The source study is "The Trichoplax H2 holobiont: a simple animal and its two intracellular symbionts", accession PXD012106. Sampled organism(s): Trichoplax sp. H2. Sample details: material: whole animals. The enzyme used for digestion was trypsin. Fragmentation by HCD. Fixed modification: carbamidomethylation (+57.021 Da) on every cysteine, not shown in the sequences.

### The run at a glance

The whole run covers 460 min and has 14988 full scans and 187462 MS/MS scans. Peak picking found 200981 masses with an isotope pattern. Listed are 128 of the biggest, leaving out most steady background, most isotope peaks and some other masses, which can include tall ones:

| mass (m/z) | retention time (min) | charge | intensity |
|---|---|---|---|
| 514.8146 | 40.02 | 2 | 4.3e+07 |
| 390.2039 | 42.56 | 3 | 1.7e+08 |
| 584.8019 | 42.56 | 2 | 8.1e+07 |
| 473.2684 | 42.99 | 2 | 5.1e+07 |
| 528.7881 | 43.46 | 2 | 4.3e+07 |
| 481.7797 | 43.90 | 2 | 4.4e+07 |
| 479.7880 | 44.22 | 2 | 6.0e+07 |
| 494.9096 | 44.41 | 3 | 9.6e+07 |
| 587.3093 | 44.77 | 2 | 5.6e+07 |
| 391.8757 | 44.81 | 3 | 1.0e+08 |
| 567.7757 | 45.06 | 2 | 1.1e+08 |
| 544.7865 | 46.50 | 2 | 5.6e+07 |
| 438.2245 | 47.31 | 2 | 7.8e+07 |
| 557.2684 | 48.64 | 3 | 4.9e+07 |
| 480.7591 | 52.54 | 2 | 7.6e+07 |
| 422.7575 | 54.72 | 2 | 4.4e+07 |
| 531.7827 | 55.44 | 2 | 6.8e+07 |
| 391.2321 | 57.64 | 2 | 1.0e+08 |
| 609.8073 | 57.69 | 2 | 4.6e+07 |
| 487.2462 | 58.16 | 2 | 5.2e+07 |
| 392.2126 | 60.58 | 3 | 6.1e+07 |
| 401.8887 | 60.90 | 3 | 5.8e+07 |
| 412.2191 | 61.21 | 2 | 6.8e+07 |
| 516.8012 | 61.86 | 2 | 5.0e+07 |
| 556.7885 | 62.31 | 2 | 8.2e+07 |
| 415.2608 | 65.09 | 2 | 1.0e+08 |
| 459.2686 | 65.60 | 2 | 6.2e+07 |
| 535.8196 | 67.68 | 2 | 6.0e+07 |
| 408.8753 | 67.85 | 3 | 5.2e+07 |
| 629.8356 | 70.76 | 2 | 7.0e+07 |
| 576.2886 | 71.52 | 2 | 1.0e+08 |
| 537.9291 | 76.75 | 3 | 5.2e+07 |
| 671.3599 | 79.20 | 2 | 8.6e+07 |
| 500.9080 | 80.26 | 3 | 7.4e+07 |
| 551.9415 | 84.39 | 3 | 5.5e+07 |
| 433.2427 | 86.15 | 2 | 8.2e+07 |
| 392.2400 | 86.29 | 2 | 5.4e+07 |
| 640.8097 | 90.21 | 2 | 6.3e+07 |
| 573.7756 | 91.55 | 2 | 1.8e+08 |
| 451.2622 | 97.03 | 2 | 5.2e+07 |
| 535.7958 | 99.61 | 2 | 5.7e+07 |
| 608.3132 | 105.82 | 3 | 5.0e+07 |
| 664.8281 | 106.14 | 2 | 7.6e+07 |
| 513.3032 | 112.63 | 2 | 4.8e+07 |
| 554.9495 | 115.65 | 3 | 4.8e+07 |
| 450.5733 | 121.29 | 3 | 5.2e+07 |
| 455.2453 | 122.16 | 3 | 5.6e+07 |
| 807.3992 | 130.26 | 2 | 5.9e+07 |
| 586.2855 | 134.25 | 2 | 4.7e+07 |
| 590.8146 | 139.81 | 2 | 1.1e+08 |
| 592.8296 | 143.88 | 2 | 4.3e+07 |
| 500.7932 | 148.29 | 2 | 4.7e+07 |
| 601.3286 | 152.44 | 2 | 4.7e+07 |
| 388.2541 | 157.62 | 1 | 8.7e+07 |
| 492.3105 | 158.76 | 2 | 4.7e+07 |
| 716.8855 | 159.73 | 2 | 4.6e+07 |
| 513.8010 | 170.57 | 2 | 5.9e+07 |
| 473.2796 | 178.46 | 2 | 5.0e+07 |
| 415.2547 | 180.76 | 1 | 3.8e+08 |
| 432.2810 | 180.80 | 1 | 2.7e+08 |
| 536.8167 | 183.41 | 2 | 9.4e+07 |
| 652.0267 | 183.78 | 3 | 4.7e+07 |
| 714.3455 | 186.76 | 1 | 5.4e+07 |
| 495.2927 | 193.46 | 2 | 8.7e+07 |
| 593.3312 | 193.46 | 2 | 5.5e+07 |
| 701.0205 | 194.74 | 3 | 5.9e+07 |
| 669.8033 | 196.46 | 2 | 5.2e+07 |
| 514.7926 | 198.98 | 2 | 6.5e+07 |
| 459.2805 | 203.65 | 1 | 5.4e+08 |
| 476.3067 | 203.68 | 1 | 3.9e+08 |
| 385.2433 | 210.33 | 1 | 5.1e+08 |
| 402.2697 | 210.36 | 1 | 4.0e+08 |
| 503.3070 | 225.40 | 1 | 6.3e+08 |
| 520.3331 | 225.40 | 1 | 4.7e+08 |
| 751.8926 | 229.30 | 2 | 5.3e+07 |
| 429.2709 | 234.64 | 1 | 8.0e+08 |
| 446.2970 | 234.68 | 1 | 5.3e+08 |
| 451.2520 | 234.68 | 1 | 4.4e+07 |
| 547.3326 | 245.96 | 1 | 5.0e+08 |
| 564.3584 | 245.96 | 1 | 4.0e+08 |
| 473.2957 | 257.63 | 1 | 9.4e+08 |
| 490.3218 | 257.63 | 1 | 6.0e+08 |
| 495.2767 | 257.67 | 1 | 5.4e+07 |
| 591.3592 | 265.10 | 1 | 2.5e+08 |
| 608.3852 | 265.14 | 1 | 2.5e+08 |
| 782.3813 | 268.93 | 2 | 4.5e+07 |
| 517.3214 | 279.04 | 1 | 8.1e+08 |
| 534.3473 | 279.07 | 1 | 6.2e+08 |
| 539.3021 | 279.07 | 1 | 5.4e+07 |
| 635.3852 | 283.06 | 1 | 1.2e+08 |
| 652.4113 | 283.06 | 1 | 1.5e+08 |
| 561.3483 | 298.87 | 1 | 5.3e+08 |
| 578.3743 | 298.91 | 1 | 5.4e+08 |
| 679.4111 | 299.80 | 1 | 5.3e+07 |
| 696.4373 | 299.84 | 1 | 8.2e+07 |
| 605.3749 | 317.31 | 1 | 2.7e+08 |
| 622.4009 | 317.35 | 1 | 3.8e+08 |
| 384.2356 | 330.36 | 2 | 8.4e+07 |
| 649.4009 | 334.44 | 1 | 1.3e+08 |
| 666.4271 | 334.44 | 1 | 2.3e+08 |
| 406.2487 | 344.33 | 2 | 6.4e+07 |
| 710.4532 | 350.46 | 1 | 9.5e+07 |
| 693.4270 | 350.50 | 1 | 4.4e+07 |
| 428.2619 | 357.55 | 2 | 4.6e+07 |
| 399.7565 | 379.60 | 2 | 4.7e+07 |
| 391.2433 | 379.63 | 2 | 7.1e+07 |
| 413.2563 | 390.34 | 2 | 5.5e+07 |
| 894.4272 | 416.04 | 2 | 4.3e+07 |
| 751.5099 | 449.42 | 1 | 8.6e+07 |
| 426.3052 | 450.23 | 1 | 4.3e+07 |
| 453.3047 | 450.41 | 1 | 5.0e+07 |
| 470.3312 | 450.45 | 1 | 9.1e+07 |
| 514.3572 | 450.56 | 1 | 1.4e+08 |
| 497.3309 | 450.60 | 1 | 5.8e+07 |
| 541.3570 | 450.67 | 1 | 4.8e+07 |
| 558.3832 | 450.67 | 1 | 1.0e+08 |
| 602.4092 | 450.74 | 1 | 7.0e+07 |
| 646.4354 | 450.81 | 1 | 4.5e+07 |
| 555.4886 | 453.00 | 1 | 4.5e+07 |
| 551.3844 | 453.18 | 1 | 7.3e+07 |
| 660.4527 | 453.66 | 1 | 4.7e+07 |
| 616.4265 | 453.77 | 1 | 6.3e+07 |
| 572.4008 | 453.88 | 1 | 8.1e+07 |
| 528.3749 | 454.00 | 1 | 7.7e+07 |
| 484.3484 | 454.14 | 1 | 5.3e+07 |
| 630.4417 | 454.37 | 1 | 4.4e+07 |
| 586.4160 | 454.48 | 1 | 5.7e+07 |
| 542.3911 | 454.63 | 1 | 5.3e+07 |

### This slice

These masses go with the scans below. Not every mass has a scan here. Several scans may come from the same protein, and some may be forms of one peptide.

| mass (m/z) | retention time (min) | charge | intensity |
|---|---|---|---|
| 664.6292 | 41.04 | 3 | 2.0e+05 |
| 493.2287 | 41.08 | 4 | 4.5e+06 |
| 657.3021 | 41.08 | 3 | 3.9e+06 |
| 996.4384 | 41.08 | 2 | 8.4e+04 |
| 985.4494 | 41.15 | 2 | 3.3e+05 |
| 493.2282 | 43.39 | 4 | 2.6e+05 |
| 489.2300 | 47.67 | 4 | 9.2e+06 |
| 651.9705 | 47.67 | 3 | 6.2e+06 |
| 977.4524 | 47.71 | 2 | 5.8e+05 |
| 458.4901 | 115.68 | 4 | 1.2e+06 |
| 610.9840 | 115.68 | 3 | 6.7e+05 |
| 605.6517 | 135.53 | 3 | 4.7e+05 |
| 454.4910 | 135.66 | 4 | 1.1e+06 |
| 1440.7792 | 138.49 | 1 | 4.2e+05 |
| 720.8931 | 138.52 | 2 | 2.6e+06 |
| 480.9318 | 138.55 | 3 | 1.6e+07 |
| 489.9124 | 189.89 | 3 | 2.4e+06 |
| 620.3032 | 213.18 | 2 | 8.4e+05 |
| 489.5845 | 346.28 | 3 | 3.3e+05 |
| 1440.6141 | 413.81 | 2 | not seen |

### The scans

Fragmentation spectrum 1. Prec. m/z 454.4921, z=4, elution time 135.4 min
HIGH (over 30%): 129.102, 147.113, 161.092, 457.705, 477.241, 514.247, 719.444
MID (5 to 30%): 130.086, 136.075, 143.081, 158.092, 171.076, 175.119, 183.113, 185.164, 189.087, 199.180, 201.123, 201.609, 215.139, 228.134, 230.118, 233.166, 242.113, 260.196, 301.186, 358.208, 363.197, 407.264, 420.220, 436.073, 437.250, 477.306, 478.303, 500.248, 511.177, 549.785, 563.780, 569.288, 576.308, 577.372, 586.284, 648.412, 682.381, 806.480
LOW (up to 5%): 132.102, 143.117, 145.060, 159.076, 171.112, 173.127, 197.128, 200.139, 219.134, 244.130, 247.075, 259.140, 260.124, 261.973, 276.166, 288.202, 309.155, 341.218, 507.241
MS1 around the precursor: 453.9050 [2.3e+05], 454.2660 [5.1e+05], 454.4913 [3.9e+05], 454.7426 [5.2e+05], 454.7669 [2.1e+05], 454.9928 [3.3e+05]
First choice: MDKSSIHDIVLVGGSTR - near certain, 99%
Matched peaks: 477.241: y5, 457.705: b8++, 514.247: b9++, 175.119: y1, 576.308: y6, 420.220: y4, 563.780: b10++, 363.197: y3, 158.092: y1-NH3, 201.609: y4-H2O++, 230.118: y5-H2O++, 276.166: y2, 247.075: b2, 259.140: y2-NH3
Another precursor seems to contribute: TSAAVAFLK (2+), giving 147.113: y1, 189.087: b2, 260.124: b3, 260.196: y2, 407.264: y3, 478.303: y4, 577.372: y5, 719.444: y7, 806.480: y8

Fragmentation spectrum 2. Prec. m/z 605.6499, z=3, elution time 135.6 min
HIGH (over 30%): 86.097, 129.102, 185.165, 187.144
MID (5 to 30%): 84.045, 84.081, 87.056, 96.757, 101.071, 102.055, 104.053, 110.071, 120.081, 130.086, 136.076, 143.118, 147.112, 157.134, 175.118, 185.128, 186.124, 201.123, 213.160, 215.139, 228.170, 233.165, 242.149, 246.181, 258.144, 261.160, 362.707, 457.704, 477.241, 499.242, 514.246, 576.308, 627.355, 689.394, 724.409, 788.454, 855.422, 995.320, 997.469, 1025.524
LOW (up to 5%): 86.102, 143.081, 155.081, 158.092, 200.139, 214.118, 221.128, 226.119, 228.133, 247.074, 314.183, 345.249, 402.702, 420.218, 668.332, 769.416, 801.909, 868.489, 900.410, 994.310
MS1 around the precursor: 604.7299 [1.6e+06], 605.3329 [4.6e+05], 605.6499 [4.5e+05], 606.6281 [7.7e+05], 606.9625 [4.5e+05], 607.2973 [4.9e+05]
The same neutral mass as scan 1, in a different charge state and at about the same time. Shared peaks include scan 1's b2, b8++, b9++, y1, y4, y5 and y6.
First choice: MDKSSIHDIVLVGGSTR - near certain, 99%
Matched peaks: 86.097: immonium L/I, 477.241: y5, 84.081: immonium K-NH3, 457.704: b8++, 689.394: y7, 576.308: y6, 175.118: y1, 104.053: immonium M, 110.071: immonium H, 788.454: y8, 514.246: b9++, 247.074: b2, 158.092: y1-NH3, 420.218: y4, 214.118: int(VGG)

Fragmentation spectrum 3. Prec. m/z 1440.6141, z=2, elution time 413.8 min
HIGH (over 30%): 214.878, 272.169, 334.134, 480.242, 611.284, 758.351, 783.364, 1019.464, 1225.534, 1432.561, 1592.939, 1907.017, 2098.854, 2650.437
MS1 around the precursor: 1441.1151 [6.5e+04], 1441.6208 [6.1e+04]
First choice: STAGDTHLGGEDFDNNMVNFFMGEFK - toss-up, 60%
Matched peaks: 480.242: y4, 758.351: y6, 611.284: y5, 1019.464: y8, 783.364: b8

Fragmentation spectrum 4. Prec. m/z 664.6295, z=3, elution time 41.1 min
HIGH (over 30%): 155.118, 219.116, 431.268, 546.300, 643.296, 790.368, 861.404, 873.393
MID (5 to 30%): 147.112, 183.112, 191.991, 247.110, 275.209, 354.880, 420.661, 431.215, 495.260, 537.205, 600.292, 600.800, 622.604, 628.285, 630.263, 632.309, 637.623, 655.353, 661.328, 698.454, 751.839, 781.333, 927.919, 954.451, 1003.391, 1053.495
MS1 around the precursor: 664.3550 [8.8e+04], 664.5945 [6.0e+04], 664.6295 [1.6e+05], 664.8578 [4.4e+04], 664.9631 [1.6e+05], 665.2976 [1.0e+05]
First choice: M[+15.9949]VNEAEQYKAEDDKQR + a sodium ion in place of a proton (+21.982 Da) (site open) - very likely, 90%
Matched peaks: 873.393: y14++, 861.404: y7, 643.296: p-CH4SO+++, 219.116: a2, 431.268: y3, 546.300: y4, 790.368: y6, 661.328: y5, 247.110: b2, 431.215: y7++, 183.112: b2-CH4SO, 632.309: y10-NH3++, 751.839: y12++, 1003.391: b8, 495.260: y8++

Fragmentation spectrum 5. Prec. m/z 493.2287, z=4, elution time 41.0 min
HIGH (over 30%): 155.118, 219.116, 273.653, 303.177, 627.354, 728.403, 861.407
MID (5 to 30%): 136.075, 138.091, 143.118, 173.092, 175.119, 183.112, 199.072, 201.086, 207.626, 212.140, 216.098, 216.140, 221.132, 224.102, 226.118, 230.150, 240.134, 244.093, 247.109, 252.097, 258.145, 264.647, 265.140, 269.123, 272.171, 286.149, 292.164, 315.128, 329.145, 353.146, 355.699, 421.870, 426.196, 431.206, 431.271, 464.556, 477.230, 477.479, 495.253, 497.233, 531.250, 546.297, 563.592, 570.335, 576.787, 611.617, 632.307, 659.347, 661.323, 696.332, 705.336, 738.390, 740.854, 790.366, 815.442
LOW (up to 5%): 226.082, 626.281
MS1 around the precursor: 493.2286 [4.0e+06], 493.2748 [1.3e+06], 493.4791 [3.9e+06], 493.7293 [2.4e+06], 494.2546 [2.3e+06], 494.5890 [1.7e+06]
Compared with scan 4, this peptide measures about 21.98 Da lighter. The peaks in common include that scan's b2, y3, y4, y5, y6, y7, y7++ and y8++. Shifted by that mass, divided by the ion's charge: that scan's y12++ to 740.854.
First choice: M[+15.9949]VNEAEQYKAEDDKQR - near certain, 99%
Matched peaks: 273.653: y4++, 219.116: a2, 303.177: y2, 861.407: y7, 207.626: y3-NH3++, 576.787: y9++, 477.230: p-CH4SO++++, 136.075: immonium Y, 216.140: y3++, 477.479: p-CH4SO++++ isotope, 495.253: y8++, 431.206: y7++, 740.854: y12++, 431.271: y3, 175.119: y1, 632.307: y10-NH3++, 546.297: y4, 244.093: int(NE), 247.109: b2, 705.336: y11++, 790.366: y6, 661.323: y5, 216.098: int(NE-CO), 265.140: y4-NH3++, 292.164: int(YK), 264.647: y4-H2O++, 183.112: b2-CH4SO, 201.086: int(EA), 315.128: int(NEA), 286.149: y2-NH3, 426.196: b4-CH4SO, 329.145: int(AEQ), 696.332: y11-H2O++, 497.233: b5-CH4SO, 173.092: int(EA-CO), 626.281: b6-CH4SO, 226.082: int(NE-H2O)

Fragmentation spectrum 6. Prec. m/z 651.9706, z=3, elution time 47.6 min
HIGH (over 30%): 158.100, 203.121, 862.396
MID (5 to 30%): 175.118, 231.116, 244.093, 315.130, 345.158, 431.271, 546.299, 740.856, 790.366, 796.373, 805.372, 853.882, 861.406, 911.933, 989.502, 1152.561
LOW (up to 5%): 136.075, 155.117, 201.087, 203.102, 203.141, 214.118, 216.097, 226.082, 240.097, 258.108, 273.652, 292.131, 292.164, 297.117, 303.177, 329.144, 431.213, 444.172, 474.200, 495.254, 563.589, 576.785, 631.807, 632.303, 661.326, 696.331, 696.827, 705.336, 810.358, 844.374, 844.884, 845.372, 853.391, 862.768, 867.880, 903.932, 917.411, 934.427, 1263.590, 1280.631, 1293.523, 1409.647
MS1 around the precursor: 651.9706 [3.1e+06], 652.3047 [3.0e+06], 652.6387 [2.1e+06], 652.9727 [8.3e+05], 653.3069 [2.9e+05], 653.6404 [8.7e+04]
Against scan 5, this peptide measures about 16.00 Da lighter. Shared peaks include scan 5's y4++, y5, y6, y7, y8++, y9++, y11++ and y12++. Shifted by that mass: scan 5's b2 to 231.116.
First choice: MVNEAEQYKAEDDKQR - near certain, 99%
Matched peaks: 203.121: a2, 862.396: y14++, 231.116: b2, 740.856: y12++, 861.406: y7, 911.933: y15++, 431.271: y3, 244.093: int(NE), 853.882: y14-NH3++, 805.372: y13++, 546.299: y4, 989.502: y8, 1152.561: y9, 315.130: int(NEA), 175.118: y1, 790.366: y6, 345.158: b3, 796.373: y13-H2O++, 661.326: y5, 576.785: y9++, 632.303: y10-NH3++, 226.082: int(NE-H2O), 705.336: y11++, 303.177: y2, 853.391: y14-H2O++, 216.097: int(NE-CO), 696.827: y11-NH3++, 329.144: int(AEQ), 214.118: int(VN), 1280.631: y10, 444.172: int(NEAE), 258.108: int(EQ), 292.164: int(YK), 273.652: y4++, 631.807: y10-H2O++, 240.097: int(EQ-H2O), 201.087: int(EA), 474.200: b4, 495.254: y8++, 297.117: int(NEA-H2O), 292.131: int(QY), 696.331: y11-H2O++, 844.374: y7-NH3, 1263.590: y10-NH3, 136.075: immonium Y

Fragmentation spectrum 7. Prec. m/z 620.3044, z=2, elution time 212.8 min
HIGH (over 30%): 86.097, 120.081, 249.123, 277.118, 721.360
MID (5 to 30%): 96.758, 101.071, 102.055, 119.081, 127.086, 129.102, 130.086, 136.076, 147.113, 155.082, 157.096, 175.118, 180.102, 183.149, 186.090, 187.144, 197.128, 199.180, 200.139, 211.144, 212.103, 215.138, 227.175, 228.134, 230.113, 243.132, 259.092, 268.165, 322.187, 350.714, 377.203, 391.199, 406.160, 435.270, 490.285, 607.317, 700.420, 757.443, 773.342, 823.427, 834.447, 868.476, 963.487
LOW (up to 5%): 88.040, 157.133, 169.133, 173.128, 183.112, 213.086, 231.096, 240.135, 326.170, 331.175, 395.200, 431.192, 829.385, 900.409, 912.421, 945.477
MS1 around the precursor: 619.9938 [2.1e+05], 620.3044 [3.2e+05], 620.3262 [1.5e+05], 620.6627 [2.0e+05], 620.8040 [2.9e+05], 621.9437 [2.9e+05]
First choice: FEELNGDLFR - near certain, 99%
Matched peaks: 120.081: immonium F, 86.097: immonium L/I, 249.123: a2, 277.118: b2, 721.360: y6, 834.447: y7, 963.487: y8, 175.118: y1, 200.139: int(LN-CO), 406.160: b3, 215.138: int(EL-CO), 102.055: immonium E, 435.270: y3, 607.317: y5, 228.134: int(LN), 259.092: int(EE), 322.187: y2, 243.132: int(EL), 945.477: y8-H2O, 900.409: b8-H2O, 88.040: immonium D, 231.096: int(EE-CO)
Another precursor seems to contribute: VGPGFEEGVTQGPLITEK (3+), giving 147.113: y1, 157.096: b2, 377.203: y3, 490.285: y4, 700.420: y6, 757.443: y7, 773.342: b8

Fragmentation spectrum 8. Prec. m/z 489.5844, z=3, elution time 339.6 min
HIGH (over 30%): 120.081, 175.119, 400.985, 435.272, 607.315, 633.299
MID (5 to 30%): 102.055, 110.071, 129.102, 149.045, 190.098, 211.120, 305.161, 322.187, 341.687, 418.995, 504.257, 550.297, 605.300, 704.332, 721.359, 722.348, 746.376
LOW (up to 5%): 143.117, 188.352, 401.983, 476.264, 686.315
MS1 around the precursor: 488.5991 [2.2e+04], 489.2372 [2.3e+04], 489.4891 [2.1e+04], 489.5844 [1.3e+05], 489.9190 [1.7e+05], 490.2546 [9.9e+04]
Compared with scan 7, the neutral mass is about 227.14 Da heavier. Recurring here: scan 7's y1, y2, y3, y5 and y6. Shifted by that mass: that scan's b2 to 504.257 (b4 here), b3 to 633.299 (b5 here).
First choice: ARFEELNGDLFR - near certain, 99%
Matched peaks: 633.299: b5, 120.081: immonium F, 175.119: y1, 607.315: y5, 435.272: y3, 322.187: y2, 504.257: b4, 102.055: immonium E, 721.359: y6, 704.332: y6-NH3, 605.300: a5, 550.297: y4, 211.120: b2-NH3, 746.376: b6, 305.161: y2-NH3, 476.264: a4

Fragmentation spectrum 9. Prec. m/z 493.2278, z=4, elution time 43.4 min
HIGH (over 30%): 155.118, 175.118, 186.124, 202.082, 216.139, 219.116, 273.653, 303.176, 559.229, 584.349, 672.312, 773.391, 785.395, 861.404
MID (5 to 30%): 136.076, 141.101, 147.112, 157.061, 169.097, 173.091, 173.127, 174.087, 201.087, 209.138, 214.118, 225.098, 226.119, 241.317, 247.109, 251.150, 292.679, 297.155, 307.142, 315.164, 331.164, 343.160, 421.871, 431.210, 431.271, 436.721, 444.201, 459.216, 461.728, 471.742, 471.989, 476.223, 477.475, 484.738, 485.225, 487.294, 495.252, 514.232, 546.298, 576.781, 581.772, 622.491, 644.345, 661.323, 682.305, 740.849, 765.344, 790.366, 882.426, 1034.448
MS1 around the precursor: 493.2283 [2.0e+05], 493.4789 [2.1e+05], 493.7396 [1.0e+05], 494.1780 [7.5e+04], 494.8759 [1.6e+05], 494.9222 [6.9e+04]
The same precursor as scan 5, but 2 min later. Shared peaks include that scan's y4++, y5, y6, y7, y7++, y8++, y9++ and y12++.
First choice: M[+15.9949]VNEAEQYKAEDDKQR - near certain, 99%
Matched peaks: 273.653: y4++, 219.116: a2, 175.118: y1, 861.404: y7, 216.139: y3++, 303.176: y2, 740.849: y12++, 136.076: immonium Y, 495.252: y8++, 576.781: y9++, 431.271: y3, 546.298: y4, 297.155: b3-CH4SO, 247.109: b2, 790.366: y6, 431.210: y7++, 331.164: y5++, 661.323: y5, 343.160: int(VNE)

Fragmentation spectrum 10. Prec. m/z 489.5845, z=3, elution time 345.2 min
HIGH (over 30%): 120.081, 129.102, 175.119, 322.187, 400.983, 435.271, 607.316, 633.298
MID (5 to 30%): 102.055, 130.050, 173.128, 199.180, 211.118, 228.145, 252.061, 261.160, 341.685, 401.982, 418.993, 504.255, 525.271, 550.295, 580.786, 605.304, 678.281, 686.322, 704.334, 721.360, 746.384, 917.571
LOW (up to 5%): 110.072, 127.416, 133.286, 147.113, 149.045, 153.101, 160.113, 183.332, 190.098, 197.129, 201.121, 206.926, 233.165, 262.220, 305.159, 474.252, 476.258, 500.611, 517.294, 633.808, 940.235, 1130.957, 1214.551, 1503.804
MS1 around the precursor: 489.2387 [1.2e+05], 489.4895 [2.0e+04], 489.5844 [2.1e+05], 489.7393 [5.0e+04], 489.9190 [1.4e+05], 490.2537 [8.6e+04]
Same precursor as scan 8, but 6 min later. Shared peaks include scan 8's b5, b6, y1, y2, y3, y4, y5 and y6.
First choice: ARFEELNGDLFR - near certain, 99%
Matched peaks: 633.298: b5, 435.271: y3, 120.081: immonium F, 607.316: y5, 322.187: y2, 175.119: y1, 721.360: y6, 704.334: y6-NH3, 504.255: b4, 102.055: immonium E, 228.145: b2, 211.118: b2-NH3, 605.304: a5, 746.384: b6, 550.295: y4, 261.160: int(LF), 476.258: a4, 305.159: y2-NH3, 233.165: int(LF-CO)

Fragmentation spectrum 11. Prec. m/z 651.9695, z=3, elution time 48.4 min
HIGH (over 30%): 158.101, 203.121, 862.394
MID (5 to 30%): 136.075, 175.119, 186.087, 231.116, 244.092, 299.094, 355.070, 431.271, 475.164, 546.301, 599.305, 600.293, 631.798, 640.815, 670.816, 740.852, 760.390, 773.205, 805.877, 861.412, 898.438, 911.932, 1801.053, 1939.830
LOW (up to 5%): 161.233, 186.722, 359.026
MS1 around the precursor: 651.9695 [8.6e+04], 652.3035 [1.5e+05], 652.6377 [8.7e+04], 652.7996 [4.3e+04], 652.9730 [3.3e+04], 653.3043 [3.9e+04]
The same precursor as scan 6. Shared peaks include that scan's b2, y1, y3, y4, y7, y12++, y14++ and y15++.
First choice: MVNEAEQYKAEDDKQR - near certain, 99%
Matched peaks: 203.121: a2, 862.394: y14++, 911.932: y15++, 231.116: b2, 244.092: int(NE), 861.412: y7, 740.852: y12++, 175.119: y1, 431.271: y3, 546.301: y4, 136.075: immonium Y, 640.815: y10++

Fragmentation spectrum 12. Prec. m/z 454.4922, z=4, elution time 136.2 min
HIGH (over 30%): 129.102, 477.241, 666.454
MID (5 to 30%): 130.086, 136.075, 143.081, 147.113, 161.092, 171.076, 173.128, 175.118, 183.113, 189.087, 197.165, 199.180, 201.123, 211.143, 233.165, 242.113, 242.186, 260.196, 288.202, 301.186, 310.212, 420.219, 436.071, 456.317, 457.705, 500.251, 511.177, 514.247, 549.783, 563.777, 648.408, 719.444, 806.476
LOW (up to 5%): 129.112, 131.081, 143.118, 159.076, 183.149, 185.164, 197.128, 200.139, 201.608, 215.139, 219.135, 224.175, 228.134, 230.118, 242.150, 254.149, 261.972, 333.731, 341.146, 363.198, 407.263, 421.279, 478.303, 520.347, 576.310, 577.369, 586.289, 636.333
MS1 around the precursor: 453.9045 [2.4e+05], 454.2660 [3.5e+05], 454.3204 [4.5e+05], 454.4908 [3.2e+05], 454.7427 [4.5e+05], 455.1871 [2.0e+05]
The same precursor as scan 1. The peaks in common include scan 1's b8++, b9++, b10++, y1, y3, y4, y5 and y6.
First choice: MDKSSIHDIVLVGGSTR - near certain, 99%
Matched peaks: 477.241: y5, 457.705: b8++, 514.247: b9++, 420.219: y4, 175.118: y1, 563.777: b10++, 230.118: y5-H2O++, 576.310: y6, 201.608: y4-H2O++, 363.198: y3, 129.112: immonium R

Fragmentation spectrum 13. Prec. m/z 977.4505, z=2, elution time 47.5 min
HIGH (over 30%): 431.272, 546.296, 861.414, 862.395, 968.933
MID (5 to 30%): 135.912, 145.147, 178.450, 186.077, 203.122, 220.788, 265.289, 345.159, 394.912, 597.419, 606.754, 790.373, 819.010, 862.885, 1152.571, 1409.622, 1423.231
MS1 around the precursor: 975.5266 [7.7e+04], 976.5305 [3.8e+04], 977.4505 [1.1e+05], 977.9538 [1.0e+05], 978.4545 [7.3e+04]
Same neutral mass as scan 11, in a different charge state. Shared peaks include scan 11's y3, y4, y7 and y14++.
First choice: MVNEAEQYKAEDDKQR - very likely, 90%
Matched peaks: 431.272: y3, 862.395: y14++, 861.414: y7, 546.296: y4, 968.933: p-NH3++, 203.122: a2, 345.159: b3, 1152.571: y9, 790.373: y6

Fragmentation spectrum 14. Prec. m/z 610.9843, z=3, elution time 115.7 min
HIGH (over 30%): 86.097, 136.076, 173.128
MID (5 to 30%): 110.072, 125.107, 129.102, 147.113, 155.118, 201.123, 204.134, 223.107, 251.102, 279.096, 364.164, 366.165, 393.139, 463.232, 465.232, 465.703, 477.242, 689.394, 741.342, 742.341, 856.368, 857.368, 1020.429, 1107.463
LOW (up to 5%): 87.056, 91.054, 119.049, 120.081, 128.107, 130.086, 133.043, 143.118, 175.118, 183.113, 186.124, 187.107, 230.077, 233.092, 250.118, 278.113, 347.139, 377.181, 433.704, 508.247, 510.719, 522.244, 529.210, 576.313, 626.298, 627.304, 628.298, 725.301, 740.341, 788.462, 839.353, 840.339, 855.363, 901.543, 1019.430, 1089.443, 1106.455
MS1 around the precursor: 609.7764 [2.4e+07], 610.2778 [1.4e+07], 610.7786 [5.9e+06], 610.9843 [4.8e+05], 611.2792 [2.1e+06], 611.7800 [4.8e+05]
Against scan 12, the neutral mass is about 15.99 Da heavier. The peaks in common include that scan's y1, y5 and y6. Moved by the same mass, divided by the ion's charge: that scan's b8++ to 465.703, b9++ to 522.244.
First choice: M[+15.9949]DKSSIHDIVLVGGSTR - very likely, 90%
Matched peaks: 86.097: immonium L/I, 465.703: b8++, 110.072: immonium H, 689.394: y7, 477.242: y5, 788.462: y8, 576.313: y6, 522.244: b9++, 175.118: y1, 901.543: y9
Another precursor seems to contribute: LSYDNYVCGK (2+), giving 147.113: y1, 201.123: b2, 204.134: y2, 364.164: y3, 463.232: y4, 626.298: y5, 740.341: y6, 855.363: y7

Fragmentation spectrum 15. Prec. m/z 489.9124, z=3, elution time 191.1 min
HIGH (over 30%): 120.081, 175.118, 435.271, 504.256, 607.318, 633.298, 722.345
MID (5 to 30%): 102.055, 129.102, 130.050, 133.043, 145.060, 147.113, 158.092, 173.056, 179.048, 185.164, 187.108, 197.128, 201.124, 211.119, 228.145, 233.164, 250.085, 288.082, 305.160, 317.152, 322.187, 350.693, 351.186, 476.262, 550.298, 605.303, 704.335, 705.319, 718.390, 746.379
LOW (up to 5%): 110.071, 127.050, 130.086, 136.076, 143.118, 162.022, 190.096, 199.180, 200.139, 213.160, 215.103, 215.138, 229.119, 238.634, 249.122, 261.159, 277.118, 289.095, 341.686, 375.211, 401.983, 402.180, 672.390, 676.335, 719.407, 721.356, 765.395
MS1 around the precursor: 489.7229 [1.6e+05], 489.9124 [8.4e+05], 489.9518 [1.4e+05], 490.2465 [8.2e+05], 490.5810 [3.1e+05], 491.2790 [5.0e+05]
Relative to scan 10, the neutral mass is about 0.98 Da heavier. The peaks in common include that scan's b4, b5, b6, y1, y2, y3, y4 and y5. Shifted by that mass: that scan's y6 to 722.345.
First choice: ARFEELN[+0.9840]GDLFR - near certain, 99%
Matched peaks: 633.298: b5, 722.345: y6, 435.271: y3, 120.081: immonium F, 607.318: y5, 175.118: y1, 504.256: b4, 605.303: a5, 322.187: y2, 550.298: y4, 102.055: immonium E, 211.119: b2-NH3, 746.379: b6, 704.335: y6-H2O, 228.145: b2, 288.082: int(N[+0.9840]GD), 233.164: int(LF-CO), 718.390: a6, 305.160: y2-NH3, 158.092: y1-NH3, 145.060: int(N[+0.9840]G-CO), 173.056: int(N[+0.9840]G), 705.319: y6-NH3, 476.262: a4, 201.124: int(LN[+0.9840]-CO), 317.152: b5++, 277.118: int(FE), 229.119: int(LN[+0.9840]), 249.122: int(FE-CO), 261.159: int(LF), 375.211: b3

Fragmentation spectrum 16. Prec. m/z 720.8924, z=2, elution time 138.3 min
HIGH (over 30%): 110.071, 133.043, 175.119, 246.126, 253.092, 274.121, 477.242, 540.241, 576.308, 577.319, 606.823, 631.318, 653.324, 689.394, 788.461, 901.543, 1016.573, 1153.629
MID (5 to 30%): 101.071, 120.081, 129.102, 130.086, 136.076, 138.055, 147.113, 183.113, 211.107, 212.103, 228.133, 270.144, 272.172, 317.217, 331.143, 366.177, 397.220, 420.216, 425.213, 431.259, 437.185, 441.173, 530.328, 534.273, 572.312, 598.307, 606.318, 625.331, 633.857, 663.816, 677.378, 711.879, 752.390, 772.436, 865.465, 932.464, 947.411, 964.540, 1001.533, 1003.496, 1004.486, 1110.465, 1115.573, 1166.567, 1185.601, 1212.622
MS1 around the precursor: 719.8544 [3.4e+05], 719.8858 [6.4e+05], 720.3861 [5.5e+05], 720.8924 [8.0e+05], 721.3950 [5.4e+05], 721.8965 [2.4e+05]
Against scan 2, the neutral mass is about 374.16 Da lighter. The peaks in common include that scan's y1, y4, y5, y6, y7 and y8.
First choice: SSIHDIVLVGGSTR - near certain, 99%
Matched peaks: 1016.573: y10, 577.319: y11++, 110.071: immonium H, 540.241: b5, 788.461: y8, 689.394: y7, 901.543: y9, 477.242: y5, 253.092: int(HD), 576.308: y6, 653.324: b6, 175.119: y1, 1153.629: y11, 425.213: b4, 397.220: a4, 366.177: int(IHD), 752.390: b7, 633.857: y12++, 865.465: b8, 711.879: p-H2O++, 625.331: a6, 270.144: b3-H2O, 420.216: y4, 677.378: y13++, 964.540: b9
Another precursor seems to contribute: CLYACSLTAQPR (2+), giving 272.172: y2, 274.121: b2, 437.185: b3, 572.312: y5, 932.464: y8, 1003.496: y9, 1166.567: y10

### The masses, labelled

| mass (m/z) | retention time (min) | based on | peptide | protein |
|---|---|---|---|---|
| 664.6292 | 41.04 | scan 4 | M[+15.9949]VNEAEQYKAEDDKQR plus a sodium ion in place of a proton (+21.982 Da), site not determined | Heat shock cognate protein 70 (B3S8M5) |
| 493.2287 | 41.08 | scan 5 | M[+15.9949]VNEAEQYKAEDDKQR | Heat shock cognate protein 70 (B3S8M5) |
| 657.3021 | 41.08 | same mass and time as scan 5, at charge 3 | M[+15.9949]VNEAEQYKAEDDKQR | Heat shock cognate protein 70 (B3S8M5) |
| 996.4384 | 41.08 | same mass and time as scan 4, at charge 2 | M[+15.9949]VNEAEQYKAEDDKQR + a sodium ion in place of a proton (+21.982 Da) (site open) | Heat shock cognate protein 70 (B3S8M5) |
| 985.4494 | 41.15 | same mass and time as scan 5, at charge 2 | M[+15.9949]VNEAEQYKAEDDKQR | Heat shock cognate protein 70 (B3S8M5) |
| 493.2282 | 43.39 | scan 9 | M[+15.9949]VNEAEQYKAEDDKQR | Heat shock cognate protein 70 (B3S8M5) |
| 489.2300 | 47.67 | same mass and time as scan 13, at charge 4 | MVNEAEQYKAEDDKQR | Heat shock cognate protein 70 (B3S8M5) |
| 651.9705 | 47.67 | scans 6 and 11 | MVNEAEQYKAEDDKQR | Heat shock cognate protein 70 (B3S8M5) |
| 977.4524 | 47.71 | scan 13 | MVNEAEQYKAEDDKQR | Heat shock cognate protein 70 (B3S8M5) |
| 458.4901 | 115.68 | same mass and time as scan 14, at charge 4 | M[+15.9949]DKSSIHDIVLVGGSTR | Heat shock cognate protein 70 (B3S8M5) |
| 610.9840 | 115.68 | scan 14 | M[+15.9949]DKSSIHDIVLVGGSTR | Heat shock cognate protein 70 (B3S8M5) |
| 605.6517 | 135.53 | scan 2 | MDKSSIHDIVLVGGSTR | Heat shock cognate protein 70 (B3S8M5) |
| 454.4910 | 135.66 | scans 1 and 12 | MDKSSIHDIVLVGGSTR | Heat shock cognate protein 70 (B3S8M5) |
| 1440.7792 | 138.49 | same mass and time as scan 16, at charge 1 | SSIHDIVLVGGSTR | Heat shock cognate protein 70 (B3S8M5) |
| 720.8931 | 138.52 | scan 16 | SSIHDIVLVGGSTR | Heat shock cognate protein 70 (B3S8M5) |
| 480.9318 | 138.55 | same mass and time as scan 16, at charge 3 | SSIHDIVLVGGSTR | Heat shock cognate protein 70 (B3S8M5) |
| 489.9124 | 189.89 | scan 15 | ARFEELN[+0.9840]GDLFR | Heat shock cognate protein 70 (B3S8M5) |
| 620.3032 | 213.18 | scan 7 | FEELNGDLFR | Heat shock cognate protein 70 (B3S8M5) |
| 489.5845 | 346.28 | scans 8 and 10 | ARFEELNGDLFR | Heat shock cognate protein 70 (B3S8M5) |
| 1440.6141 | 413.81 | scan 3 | STAGDTHLGGEDFDNNMVNFFMGEFK (uncertain) | Heat shock cognate protein 70 (B3S8M5), if the peptide is right |

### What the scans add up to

- Scans 1, 2, 4, 5, 6, 7, 8, 9, 10, 11, 12, 13, 14, 15 and 16: 5 peptides of Heat shock cognate protein 70 (TRIADDRAFT_38294, B3S8M5, Trichoplax adhaerens). These scans cover residues 300-311, 326-342 and 518-533 of its 659 residues. Scan 3 may belong here too.